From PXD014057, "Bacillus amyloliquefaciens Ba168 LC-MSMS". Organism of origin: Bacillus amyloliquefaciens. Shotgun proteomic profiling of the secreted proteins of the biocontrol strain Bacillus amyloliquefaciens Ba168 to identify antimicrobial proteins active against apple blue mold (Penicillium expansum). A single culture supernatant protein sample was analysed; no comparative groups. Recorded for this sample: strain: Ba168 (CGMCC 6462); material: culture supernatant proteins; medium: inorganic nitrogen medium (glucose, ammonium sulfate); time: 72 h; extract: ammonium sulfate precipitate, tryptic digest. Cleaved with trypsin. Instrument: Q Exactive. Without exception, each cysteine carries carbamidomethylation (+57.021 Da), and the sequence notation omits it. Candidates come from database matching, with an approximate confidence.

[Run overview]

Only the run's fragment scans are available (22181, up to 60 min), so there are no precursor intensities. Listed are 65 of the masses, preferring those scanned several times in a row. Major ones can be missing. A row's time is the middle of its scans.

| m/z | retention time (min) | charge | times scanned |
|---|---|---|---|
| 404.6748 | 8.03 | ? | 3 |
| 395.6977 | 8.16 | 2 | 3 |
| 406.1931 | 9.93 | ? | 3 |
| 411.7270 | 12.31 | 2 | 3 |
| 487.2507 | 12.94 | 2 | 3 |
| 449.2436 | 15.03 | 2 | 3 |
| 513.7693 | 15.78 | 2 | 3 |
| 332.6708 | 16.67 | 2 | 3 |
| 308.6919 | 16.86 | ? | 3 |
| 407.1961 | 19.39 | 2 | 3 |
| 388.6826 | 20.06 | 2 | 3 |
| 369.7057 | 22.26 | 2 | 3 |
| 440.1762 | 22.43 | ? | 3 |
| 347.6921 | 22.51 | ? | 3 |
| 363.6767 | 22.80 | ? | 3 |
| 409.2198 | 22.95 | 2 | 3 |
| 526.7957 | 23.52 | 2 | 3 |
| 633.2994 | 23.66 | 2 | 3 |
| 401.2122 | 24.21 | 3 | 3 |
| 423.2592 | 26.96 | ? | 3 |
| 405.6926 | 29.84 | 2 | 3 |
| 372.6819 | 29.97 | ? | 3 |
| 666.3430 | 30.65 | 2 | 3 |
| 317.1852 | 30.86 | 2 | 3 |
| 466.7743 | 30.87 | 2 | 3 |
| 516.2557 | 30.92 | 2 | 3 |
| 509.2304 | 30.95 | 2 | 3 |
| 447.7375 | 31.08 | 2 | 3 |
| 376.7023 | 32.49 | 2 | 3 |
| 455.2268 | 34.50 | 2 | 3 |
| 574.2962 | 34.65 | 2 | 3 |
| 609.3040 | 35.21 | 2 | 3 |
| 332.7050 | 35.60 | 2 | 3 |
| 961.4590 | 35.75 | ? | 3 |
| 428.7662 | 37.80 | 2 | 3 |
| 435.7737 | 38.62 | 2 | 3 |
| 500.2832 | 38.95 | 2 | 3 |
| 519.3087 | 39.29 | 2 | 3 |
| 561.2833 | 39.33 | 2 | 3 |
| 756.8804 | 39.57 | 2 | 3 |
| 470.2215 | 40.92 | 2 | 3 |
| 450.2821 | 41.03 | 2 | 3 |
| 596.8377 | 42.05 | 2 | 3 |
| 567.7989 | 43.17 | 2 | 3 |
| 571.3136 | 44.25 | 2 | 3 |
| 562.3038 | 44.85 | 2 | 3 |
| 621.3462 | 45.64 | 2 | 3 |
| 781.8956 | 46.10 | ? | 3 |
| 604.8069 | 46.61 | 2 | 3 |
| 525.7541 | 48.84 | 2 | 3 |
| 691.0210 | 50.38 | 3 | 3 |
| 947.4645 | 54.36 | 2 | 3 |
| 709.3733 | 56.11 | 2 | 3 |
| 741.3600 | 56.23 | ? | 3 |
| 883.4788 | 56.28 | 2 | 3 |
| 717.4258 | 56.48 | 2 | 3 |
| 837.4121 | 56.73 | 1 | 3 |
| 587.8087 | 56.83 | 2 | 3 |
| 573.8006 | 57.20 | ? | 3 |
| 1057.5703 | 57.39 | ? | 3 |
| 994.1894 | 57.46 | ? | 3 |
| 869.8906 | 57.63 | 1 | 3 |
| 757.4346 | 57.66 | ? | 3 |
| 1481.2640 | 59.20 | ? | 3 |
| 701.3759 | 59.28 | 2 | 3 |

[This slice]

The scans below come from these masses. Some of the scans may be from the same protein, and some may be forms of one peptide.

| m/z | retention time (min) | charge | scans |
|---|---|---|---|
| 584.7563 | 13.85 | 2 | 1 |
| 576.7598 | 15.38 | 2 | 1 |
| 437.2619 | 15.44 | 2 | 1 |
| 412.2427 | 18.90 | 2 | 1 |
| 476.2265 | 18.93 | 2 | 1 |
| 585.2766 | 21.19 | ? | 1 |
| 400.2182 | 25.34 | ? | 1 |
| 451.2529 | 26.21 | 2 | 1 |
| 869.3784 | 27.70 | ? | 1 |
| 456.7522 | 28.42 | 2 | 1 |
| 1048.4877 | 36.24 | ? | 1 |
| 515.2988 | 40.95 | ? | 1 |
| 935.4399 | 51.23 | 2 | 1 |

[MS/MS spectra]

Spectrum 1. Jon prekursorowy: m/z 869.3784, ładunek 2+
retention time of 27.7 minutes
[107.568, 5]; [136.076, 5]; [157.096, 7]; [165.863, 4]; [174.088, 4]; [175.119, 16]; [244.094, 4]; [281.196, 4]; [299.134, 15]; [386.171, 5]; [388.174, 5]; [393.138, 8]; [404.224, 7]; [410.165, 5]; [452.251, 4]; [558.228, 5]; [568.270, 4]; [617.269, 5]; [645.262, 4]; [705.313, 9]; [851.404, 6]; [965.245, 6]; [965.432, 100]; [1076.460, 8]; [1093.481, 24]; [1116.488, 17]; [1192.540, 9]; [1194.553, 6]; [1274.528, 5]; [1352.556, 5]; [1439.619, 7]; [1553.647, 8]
Annotated peaks:
175.119,y1
404.224,y4
705.313,y7
965.432,y9
1093.481,y10
1192.540,y11
1439.619,y13
1553.647,y14
299.134,b3
386.171,b4
645.262,b6
1076.460,y10-17
157.096,a2
617.269,a6
136.076,Y immonium
Likeliest peptide: SPNSCVQPYGEDASAR (99%)
From: Thermonuclease family protein (PV946_00765, A0AAP4DHC1)

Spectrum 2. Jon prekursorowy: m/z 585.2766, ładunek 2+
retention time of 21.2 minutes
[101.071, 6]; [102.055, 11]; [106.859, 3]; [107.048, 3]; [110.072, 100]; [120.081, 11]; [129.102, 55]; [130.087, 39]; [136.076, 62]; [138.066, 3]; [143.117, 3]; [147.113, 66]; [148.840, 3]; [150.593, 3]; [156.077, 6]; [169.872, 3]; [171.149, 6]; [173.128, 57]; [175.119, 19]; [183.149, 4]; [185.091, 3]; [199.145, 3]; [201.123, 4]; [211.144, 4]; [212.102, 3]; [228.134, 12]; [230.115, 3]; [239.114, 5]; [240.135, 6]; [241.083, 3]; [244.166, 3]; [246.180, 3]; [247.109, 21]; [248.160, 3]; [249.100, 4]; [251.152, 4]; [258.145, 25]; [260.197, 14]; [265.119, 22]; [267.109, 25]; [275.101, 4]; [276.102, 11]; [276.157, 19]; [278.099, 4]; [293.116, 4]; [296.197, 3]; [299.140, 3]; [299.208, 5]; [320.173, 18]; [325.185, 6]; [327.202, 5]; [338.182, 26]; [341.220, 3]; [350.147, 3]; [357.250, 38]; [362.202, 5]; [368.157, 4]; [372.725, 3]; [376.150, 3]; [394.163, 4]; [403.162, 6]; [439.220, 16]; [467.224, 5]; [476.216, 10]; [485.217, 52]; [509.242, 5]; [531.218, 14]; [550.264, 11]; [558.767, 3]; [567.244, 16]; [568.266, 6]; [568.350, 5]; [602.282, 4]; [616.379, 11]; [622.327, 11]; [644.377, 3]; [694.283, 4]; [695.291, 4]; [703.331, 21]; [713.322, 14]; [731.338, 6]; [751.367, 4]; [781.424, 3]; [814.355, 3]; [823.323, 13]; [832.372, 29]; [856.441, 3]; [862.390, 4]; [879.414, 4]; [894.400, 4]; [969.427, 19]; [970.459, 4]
Annotated peaks:
147.113,y1
276.157,y2
439.220,y3
602.282,y4
703.331,y5
832.372,y6
969.427,y7
485.217,y7^2
201.123,b2
338.182,b3
467.224,b4
568.266,b5
731.338,b6
894.400,b7
129.102,y1-18
130.087,y1-17
258.145,y2-18
814.355,y6-18
476.216,y7-18^2
320.173,b3-18
550.264,b5-18
713.322,b6-18
173.128,a2
239.114,internal-HE-28
247.109,internal-TY-18
249.100,internal-HE-18
251.152,internal-LH
265.119,internal-TY
267.109,internal-HE
350.147,internal-HET-18
368.157,internal-HET
376.150,internal-ETY-18
394.163,internal-ETY
531.218,internal-HETY
102.055,E immonium
110.072,H immonium
136.076,Y immonium
Likeliest peptide: SLHETYYEK (99%)
From: Sialate O-acetylesterase (PV946_02940, A0AAP3YBL6)

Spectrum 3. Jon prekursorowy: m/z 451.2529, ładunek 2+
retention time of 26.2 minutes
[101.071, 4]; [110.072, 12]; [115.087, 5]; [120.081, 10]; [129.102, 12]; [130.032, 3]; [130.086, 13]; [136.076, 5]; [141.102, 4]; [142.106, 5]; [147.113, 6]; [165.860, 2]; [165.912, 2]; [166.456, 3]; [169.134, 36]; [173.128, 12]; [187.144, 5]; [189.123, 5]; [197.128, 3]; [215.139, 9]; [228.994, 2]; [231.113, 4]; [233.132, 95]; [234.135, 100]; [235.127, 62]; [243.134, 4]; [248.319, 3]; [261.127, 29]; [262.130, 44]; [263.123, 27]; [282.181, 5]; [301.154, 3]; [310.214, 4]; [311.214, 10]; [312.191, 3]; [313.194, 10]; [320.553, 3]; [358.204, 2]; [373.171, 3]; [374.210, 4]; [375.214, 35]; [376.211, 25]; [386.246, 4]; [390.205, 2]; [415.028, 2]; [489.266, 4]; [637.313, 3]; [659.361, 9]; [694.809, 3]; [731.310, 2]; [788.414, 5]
Annotated peaks:
147.113,y1
489.266,y4
788.414,y7
243.134,b2
129.102,y1-18
130.086,y1-17
373.171,y3-17
215.139,a2
Likeliest peptide: IEGIVNEK (80%); or something unlisted (20%)
From: Alanine--tRNA ligase (alaS, A0AAP4DH12), if the peptide is right

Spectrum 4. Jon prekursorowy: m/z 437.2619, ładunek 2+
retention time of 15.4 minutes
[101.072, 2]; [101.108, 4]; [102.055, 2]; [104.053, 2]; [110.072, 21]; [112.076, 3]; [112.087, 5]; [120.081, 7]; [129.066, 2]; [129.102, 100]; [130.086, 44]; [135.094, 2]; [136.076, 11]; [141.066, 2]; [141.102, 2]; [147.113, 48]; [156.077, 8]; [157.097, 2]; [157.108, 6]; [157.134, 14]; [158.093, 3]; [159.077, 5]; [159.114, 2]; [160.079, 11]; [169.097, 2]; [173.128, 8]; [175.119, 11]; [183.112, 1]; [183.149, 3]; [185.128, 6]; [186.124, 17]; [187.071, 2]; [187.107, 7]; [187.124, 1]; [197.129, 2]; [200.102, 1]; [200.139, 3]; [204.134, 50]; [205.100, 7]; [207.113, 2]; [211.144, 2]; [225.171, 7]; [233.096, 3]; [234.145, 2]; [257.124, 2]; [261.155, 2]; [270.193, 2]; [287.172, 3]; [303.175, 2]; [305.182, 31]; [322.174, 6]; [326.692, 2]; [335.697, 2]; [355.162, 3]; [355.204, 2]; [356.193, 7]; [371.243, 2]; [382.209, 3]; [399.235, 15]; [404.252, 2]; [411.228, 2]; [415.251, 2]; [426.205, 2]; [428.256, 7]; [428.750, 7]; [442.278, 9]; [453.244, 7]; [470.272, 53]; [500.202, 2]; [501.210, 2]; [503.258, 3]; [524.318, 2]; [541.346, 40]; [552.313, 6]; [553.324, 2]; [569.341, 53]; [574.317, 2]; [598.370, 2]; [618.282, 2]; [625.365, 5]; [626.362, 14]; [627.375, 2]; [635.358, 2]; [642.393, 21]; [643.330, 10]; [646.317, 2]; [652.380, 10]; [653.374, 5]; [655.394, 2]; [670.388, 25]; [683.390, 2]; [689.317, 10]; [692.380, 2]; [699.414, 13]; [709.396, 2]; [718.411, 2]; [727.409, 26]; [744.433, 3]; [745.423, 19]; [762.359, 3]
Annotated peaks:
147.113,y1
204.134,y2
305.182,y3
404.252,y4
270.193,b2
399.235,b3
470.272,b4
569.341,b5
670.388,b6
335.697,b6^2
727.409,b7
129.102,y1-18
130.086,y1-17
186.124,y2-18
187.107,y2-17
287.172,y3-18
382.209,b3-17
453.244,b4-17
552.313,b5-17
652.380,b6-18
326.692,b6-18^2
709.396,b7-18
355.204,b7-18^2
371.243,a3
442.278,a4
541.346,a5
642.393,a6
699.414,a7
428.256,precursor-18^2
428.750,precursor-17^2
141.066,internal-TG-18
159.077,internal-TG
101.108,K immonium
102.055,E immonium
112.087,R-17 immonium
Likeliest peptide: RIEAVTGK (99%)
From: Alanine--tRNA ligase (alaS, A0AAP4DH12)

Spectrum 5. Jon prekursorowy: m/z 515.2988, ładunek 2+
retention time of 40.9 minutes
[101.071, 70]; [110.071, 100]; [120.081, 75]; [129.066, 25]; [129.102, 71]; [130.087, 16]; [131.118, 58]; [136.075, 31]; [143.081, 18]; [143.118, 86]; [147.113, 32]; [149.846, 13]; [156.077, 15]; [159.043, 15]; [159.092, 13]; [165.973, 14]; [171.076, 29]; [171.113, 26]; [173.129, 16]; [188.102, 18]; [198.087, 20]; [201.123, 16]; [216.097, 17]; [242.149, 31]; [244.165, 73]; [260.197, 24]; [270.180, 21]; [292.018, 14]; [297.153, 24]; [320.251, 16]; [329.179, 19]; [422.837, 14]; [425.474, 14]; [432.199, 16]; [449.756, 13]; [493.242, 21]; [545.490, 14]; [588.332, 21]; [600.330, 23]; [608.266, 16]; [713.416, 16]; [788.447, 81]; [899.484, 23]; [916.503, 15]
Annotated peaks:
147.113,y1
260.197,y2
588.332,y5
788.447,y7
916.503,y8
242.149,b2
329.179,b3
129.102,y1-18
130.087,y1-17
899.484,y8-17
449.756,y8-18^2
101.071,Q immonium
Likeliest peptide: IQSLQAELK (90%)
From: Alanine--tRNA ligase (alaS, A0AAP4DH12)

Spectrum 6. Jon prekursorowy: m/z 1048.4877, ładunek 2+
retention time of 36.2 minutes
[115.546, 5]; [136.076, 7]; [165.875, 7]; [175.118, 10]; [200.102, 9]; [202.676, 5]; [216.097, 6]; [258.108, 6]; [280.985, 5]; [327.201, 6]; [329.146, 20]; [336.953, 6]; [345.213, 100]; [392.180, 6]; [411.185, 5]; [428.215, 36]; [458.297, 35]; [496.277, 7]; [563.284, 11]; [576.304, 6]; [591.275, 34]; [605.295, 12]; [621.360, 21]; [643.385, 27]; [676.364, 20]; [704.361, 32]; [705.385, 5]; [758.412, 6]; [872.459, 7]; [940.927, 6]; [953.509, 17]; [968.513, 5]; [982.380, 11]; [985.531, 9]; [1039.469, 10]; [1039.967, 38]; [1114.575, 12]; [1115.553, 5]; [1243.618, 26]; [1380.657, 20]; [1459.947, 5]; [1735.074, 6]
Annotated peaks:
175.118,y1
643.385,y5
758.412,y6
872.459,y7
985.531,y8
1114.575,y9
1243.618,y10
940.927,y15^2
216.097,b2
982.380,b8
968.513,y8-17
1039.469,precursor-18^2
1039.967,precursor-17^2
Likeliest peptide: SQEEQNHEELNDQLQVR (99%)
From: Lysine--tRNA ligase (lysS, A0AAP7N5G5)

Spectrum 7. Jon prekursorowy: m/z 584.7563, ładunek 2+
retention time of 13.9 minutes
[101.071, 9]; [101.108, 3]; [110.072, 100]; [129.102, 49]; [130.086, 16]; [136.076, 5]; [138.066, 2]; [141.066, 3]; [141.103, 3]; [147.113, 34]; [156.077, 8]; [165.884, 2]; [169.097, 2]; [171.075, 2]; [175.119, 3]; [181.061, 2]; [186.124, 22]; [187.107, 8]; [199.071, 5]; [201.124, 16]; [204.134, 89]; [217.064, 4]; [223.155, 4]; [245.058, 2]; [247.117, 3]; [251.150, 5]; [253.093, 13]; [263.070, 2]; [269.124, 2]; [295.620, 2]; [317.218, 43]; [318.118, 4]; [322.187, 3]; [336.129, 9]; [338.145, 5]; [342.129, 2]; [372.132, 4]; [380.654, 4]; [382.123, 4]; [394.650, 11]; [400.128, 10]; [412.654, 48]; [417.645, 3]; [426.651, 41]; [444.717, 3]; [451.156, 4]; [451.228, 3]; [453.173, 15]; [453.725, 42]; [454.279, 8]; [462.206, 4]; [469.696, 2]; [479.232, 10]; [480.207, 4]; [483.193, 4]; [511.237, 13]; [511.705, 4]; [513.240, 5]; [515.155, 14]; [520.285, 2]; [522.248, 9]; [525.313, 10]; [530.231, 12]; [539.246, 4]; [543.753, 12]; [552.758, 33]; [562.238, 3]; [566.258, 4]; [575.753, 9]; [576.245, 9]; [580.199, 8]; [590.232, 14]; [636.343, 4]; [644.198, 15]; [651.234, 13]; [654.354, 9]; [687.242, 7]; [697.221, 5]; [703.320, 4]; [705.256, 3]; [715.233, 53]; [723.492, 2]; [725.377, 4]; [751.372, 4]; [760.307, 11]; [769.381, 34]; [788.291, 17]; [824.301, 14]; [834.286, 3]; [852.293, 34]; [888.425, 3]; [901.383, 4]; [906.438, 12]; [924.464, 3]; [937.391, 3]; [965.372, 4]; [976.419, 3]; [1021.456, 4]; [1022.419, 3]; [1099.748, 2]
Annotated peaks:
147.113,y1
204.134,y2
317.218,y3
454.279,y4
525.313,y5
654.354,y6
769.381,y7
906.438,y8
453.725,y8^2
1021.456,y9
511.237,y9^2
263.070,b2
400.128,b3
515.155,b4
644.198,b5
715.233,b6
852.293,b7
426.651,b7^2
965.372,b8
483.193,b8^2
511.705,b9^2
129.102,y1-18
130.086,y1-17
186.124,y2-18
187.107,y2-17
636.343,y6-18
751.372,y7-18
888.425,y8-18
444.717,y8-18^2
199.071,b2-64
245.058,b2-18
336.129,b3-64
382.123,b3-18
451.156,b4-64
580.199,b5-64
651.234,b6-64
697.221,b6-18
788.291,b7-64
834.286,b7-18
417.645,b7-18^2
901.383,b8-64
372.132,a3
687.242,a6
824.301,a7
552.758,precursor-64^2
575.753,precursor-18^2
576.245,precursor-17^2
223.155,internal-HL-28
251.150,internal-HL
253.093,internal-DH
322.187,internal-AHL
338.145,internal-EAH
451.228,internal-EAHL
453.173,internal-HDEA
101.108,K immonium
110.072,H immonium
Likeliest peptide: M[Oxidation]DHDEAHLGK (99%)
From: Asp23/Gls24 family envelope stress response protein (PV946_02235, A0A9Q3QGG4)

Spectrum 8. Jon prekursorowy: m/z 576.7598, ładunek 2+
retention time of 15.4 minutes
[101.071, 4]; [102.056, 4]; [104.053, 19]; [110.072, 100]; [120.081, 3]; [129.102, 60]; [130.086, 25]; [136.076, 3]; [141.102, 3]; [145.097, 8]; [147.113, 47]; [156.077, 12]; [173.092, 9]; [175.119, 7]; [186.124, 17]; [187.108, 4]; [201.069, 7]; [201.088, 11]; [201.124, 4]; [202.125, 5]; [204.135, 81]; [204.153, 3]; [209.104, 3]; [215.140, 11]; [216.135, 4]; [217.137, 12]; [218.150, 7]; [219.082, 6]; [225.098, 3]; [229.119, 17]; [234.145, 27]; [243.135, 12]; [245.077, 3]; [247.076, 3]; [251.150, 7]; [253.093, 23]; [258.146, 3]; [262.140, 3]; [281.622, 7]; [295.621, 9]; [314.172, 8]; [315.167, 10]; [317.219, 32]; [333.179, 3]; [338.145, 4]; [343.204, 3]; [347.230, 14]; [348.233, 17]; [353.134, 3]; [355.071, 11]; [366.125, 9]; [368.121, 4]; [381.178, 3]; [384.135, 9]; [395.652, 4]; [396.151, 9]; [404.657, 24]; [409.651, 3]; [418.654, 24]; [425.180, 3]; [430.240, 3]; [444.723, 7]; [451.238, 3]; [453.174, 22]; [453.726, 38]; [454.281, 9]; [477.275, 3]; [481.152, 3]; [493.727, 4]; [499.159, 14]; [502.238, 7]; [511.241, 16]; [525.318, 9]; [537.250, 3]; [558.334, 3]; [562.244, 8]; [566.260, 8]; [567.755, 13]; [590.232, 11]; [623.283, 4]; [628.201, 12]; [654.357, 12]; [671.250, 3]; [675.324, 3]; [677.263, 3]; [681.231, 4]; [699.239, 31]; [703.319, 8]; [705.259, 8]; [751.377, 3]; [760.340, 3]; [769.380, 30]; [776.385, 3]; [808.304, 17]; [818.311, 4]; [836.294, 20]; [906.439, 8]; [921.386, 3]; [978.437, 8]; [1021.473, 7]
Compared with scan 7, this peptide measures about 15.99 Da lighter. The peaks in common include that scan's y4, y5, y6, y7, y8, y8^2, y9 and y9^2. Moved by the same mass: scan 7's b2 to 247.076, b3 to 384.135, b4 to 499.159, b5 to 628.201, b6 to 699.239.
Annotated peaks:
147.113,y1
204.135,y2
317.219,y3
454.281,y4
525.318,y5
654.357,y6
769.380,y7
906.439,y8
453.726,y8^2
1021.473,y9
511.241,y9^2
247.076,b2
384.135,b3
499.159,b4
628.201,b5
699.239,b6
836.294,b7
418.654,b7^2
129.102,y1-18
130.086,y1-17
186.124,y2-18
187.108,y2-17
751.377,y7-18
444.723,y8-18^2
502.238,y9-18^2
366.125,b3-18
481.152,b4-18
681.231,b6-18
409.651,b7-18^2
219.082,a2
671.250,a6
808.304,a7
567.755,precursor-18^2
173.092,internal-EA-28
201.088,internal-EA
209.104,internal-AH
225.098,internal-DH-28
245.077,internal-DE
251.150,internal-HL
253.093,internal-DH
338.145,internal-EAH
368.121,internal-DHD
453.174,internal-HDEA
102.056,E immonium
104.053,M immonium
110.072,H immonium
Likeliest peptide: MDHDEAHLGK (99%)
From: Asp23/Gls24 family envelope stress response protein (PV946_02235, A0A9Q3QGG4)

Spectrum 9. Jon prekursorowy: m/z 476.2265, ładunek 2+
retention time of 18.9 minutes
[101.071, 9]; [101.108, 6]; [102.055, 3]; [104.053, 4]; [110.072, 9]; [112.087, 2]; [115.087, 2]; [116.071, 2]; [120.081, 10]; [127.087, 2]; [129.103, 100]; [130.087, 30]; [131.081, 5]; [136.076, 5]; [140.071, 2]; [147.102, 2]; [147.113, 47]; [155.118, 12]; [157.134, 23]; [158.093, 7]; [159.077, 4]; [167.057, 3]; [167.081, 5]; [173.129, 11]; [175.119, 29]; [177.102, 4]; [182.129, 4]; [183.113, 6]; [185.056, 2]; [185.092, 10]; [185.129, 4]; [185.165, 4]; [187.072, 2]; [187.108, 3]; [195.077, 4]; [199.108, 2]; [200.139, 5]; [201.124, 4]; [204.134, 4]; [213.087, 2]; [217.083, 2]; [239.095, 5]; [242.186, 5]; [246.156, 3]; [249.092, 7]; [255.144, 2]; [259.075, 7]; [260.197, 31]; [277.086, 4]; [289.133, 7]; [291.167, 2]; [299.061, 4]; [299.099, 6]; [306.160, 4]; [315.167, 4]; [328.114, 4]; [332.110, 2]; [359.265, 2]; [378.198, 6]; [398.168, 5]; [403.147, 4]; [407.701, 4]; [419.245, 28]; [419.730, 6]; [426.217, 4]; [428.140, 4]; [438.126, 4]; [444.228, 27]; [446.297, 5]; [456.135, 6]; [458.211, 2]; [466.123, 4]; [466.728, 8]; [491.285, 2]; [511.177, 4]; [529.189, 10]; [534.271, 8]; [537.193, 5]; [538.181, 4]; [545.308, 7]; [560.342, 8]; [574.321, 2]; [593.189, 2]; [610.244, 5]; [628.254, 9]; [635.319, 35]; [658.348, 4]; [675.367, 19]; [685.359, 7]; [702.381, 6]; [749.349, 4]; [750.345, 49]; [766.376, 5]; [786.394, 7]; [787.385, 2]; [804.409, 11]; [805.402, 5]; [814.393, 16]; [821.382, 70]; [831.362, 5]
Annotated peaks:
147.113,y1
260.197,y2
359.265,y3
446.297,y4
560.342,y5
675.367,y6
804.409,y7
277.086,b2
593.189,b5
129.103,y1-18
130.087,y1-17
242.186,y2-18
658.348,y6-17
786.394,y7-18
787.385,y7-17
213.087,b2-64
259.075,b2-18
328.114,b3-64
529.189,b5-64
628.254,b6-64
249.092,a2
444.228,precursor-64^2
101.108,K immonium
102.055,E immonium
104.053,M immonium
Likeliest peptide: M[Oxidation]EDNSVLK (99%)
From: Asp23/Gls24 family envelope stress response protein (PV946_02235, A0A9Q3QGG4)
Further peaks fit a co-eluting peptide: KADTDLMR (2+), giving y1 175.119, b2 200.139, y2 306.160, b3 315.167, y3 419.245, y4 534.271, y5 635.319, y6 750.345, y7 821.382

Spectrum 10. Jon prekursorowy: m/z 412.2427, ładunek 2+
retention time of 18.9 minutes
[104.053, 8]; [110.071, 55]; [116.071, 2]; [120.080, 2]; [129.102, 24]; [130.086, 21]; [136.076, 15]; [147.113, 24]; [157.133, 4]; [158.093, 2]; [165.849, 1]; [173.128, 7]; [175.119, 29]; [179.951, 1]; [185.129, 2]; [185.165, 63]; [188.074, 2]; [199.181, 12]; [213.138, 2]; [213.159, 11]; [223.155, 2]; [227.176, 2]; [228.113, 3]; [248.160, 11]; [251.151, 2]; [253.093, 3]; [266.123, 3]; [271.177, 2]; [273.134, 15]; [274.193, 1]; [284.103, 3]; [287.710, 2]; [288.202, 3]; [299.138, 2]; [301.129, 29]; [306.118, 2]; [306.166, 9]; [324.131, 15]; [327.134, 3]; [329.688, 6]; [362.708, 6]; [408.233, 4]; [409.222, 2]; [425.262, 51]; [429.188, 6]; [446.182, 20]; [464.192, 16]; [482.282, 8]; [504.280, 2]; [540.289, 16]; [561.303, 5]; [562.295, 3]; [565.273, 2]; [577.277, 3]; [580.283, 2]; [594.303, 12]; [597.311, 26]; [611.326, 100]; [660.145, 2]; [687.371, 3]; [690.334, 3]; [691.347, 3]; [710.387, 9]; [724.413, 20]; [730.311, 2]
Annotated peaks:
175.119,y1
288.202,y2
425.262,y3
540.289,y4
611.326,y5
306.166,y5^2
724.413,y6
362.708,y6^2
213.159,b2
158.093,y1-17
271.177,y2-17
408.233,y3-17
594.303,y5-17
185.165,a2
157.133,internal-IA-28
185.129,internal-IA
223.155,internal-HI-28
251.151,internal-HI
253.093,internal-DH
324.131,internal-ADH
110.071,H immonium
Likeliest peptide: VIADHIR (99%)
From: Alanine--tRNA ligase (alaS, A0AAP4DH12)

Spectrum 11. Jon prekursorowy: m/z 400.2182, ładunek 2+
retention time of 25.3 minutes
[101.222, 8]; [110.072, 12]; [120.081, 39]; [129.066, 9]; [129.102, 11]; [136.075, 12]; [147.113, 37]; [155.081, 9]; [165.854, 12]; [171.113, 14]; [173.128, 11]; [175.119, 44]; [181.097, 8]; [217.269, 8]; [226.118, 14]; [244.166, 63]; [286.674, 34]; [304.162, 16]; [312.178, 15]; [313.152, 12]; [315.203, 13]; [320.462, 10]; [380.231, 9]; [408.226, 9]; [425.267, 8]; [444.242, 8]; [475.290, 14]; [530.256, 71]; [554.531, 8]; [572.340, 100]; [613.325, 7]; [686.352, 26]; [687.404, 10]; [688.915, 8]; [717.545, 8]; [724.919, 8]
Annotated peaks:
175.119,y1
304.162,y2
530.256,y4
686.352,y6
171.113,b2
Likeliest peptide: IGVPEER (98%)
From: Alanine--tRNA ligase (alaS, A0AAP4DH12)

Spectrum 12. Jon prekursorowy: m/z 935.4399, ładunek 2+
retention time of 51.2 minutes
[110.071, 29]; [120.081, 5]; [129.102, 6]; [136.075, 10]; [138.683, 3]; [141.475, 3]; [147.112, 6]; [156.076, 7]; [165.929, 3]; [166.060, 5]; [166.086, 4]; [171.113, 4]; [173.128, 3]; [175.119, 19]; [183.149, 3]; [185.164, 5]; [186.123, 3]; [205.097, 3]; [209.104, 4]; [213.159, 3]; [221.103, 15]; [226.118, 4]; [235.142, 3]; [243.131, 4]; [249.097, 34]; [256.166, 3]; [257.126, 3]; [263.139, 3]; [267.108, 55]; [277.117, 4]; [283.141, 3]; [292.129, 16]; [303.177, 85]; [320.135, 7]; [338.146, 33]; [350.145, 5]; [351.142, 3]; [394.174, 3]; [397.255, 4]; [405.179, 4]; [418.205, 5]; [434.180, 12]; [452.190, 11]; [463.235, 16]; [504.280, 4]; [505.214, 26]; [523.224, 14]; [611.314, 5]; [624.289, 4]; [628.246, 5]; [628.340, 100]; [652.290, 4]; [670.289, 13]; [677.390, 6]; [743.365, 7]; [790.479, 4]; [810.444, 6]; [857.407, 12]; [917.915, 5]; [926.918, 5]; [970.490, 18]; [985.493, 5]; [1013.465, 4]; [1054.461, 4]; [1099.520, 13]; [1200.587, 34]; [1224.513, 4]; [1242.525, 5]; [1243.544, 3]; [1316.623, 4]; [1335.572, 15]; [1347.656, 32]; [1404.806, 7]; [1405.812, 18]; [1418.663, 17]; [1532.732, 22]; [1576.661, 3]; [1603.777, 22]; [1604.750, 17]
Annotated peaks:
175.119,y1
303.177,y2
418.205,y3
628.340,y5
743.365,y6
857.407,y7
970.490,y8
1099.520,y9
1200.587,y10
1347.656,y11
1418.663,y12
1532.732,y13
1603.777,y14
267.108,b2
338.146,b3
452.190,b4
523.224,b5
670.289,b6
1013.465,b9
1242.525,b11
611.314,y5-17
249.097,b2-18
320.135,b3-18
434.180,b4-18
505.214,b5-18
652.290,b6-18
1224.513,b11-18
926.918,precursor-17^2
209.104,internal-HA
243.131,internal-EL
257.126,internal-ANA
110.071,H immonium
120.081,F immonium
Likeliest peptide: EHANAFTELNDPIDQR (99%)
From: Lysine--tRNA ligase (lysS, A0AAP7N5G5)

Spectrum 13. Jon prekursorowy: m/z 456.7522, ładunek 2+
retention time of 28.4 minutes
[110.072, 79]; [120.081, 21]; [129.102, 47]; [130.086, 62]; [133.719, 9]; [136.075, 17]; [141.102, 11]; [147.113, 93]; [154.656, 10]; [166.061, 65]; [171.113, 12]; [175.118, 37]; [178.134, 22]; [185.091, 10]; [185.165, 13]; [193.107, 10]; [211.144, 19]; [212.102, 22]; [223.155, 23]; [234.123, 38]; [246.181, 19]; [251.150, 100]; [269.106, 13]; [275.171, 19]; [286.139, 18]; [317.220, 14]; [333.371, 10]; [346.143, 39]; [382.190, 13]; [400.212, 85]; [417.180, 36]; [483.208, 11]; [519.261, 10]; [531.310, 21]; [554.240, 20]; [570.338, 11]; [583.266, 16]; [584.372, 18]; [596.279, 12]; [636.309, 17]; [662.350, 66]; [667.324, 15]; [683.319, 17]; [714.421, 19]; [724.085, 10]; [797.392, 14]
Annotated peaks:
147.113,y1
246.181,y2
317.220,y3
531.310,y5
662.350,y6
400.212,y7^2
251.150,b2
382.190,b3
596.279,b5
667.324,b6
129.102,y1-18
130.086,y1-17
223.155,a2
171.113,internal-AV
269.106,internal-HM
286.139,internal-VDA
346.143,internal-MVD
417.180,internal-MVDA
110.072,H immonium
Likeliest peptide: LHMVDAVK (99%)
From: Lysine--tRNA ligase (lysS, A0AAP7N5G5)

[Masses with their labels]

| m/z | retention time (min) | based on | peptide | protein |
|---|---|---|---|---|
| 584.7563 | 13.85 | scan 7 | M[Oxidation]DHDEAHLGK | Asp23/Gls24 family envelope stress response protein (A0A9Q3QGG4) |
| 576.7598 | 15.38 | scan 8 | MDHDEAHLGK | Asp23/Gls24 family envelope stress response protein (A0A9Q3QGG4) |
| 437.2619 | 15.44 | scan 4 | RIEAVTGK | alaS |
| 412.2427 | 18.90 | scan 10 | VIADHIR | alaS |
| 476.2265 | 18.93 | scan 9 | M[Oxidation]EDNSVLK | Asp23/Gls24 family envelope stress response protein (A0A9Q3QGG4) |
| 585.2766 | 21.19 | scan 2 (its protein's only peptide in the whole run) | SLHETYYEK | Sialate O-acetylesterase (A0AAP3YBL6) (rests on one peptide) |
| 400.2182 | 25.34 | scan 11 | IGVPEER | alaS |
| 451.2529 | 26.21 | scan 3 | IEGIVNEK (uncertain) | alaS, if the peptide is right |
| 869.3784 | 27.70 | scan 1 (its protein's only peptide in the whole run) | SPNSCVQPYGEDASAR | Thermonuclease family protein (A0AAP4DHC1) (rests on one peptide) |
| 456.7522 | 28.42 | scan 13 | LHMVDAVK | lysS |
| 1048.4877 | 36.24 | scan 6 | SQEEQNHEELNDQLQVR | lysS |
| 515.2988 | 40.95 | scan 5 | IQSLQAELK | alaS |
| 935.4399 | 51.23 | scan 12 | EHANAFTELNDPIDQR | lysS |

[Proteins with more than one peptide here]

- Scans 4, 5, 10 and 11: 4 peptides of Alanine--tRNA ligase (alaS, A0AAP4DH12). These scans cover residues 144-150, 277-283, 696-703 and 734-742 of its 878 residues. Scan 3 may belong here too.
- Scans 6, 12 and 13: 3 peptides of Lysine--tRNA ligase (lysS, A0AAP7N5G5). These scans cover residues 2-18, 323-330 and 417-432 of its 499 residues.
- Scans 7, 8 and 9: 2 peptides of Asp23/Gls24 family envelope stress response protein (PV946_02235, A0A9Q3QGG4). These scans cover residues 1-18 of its 135 residues.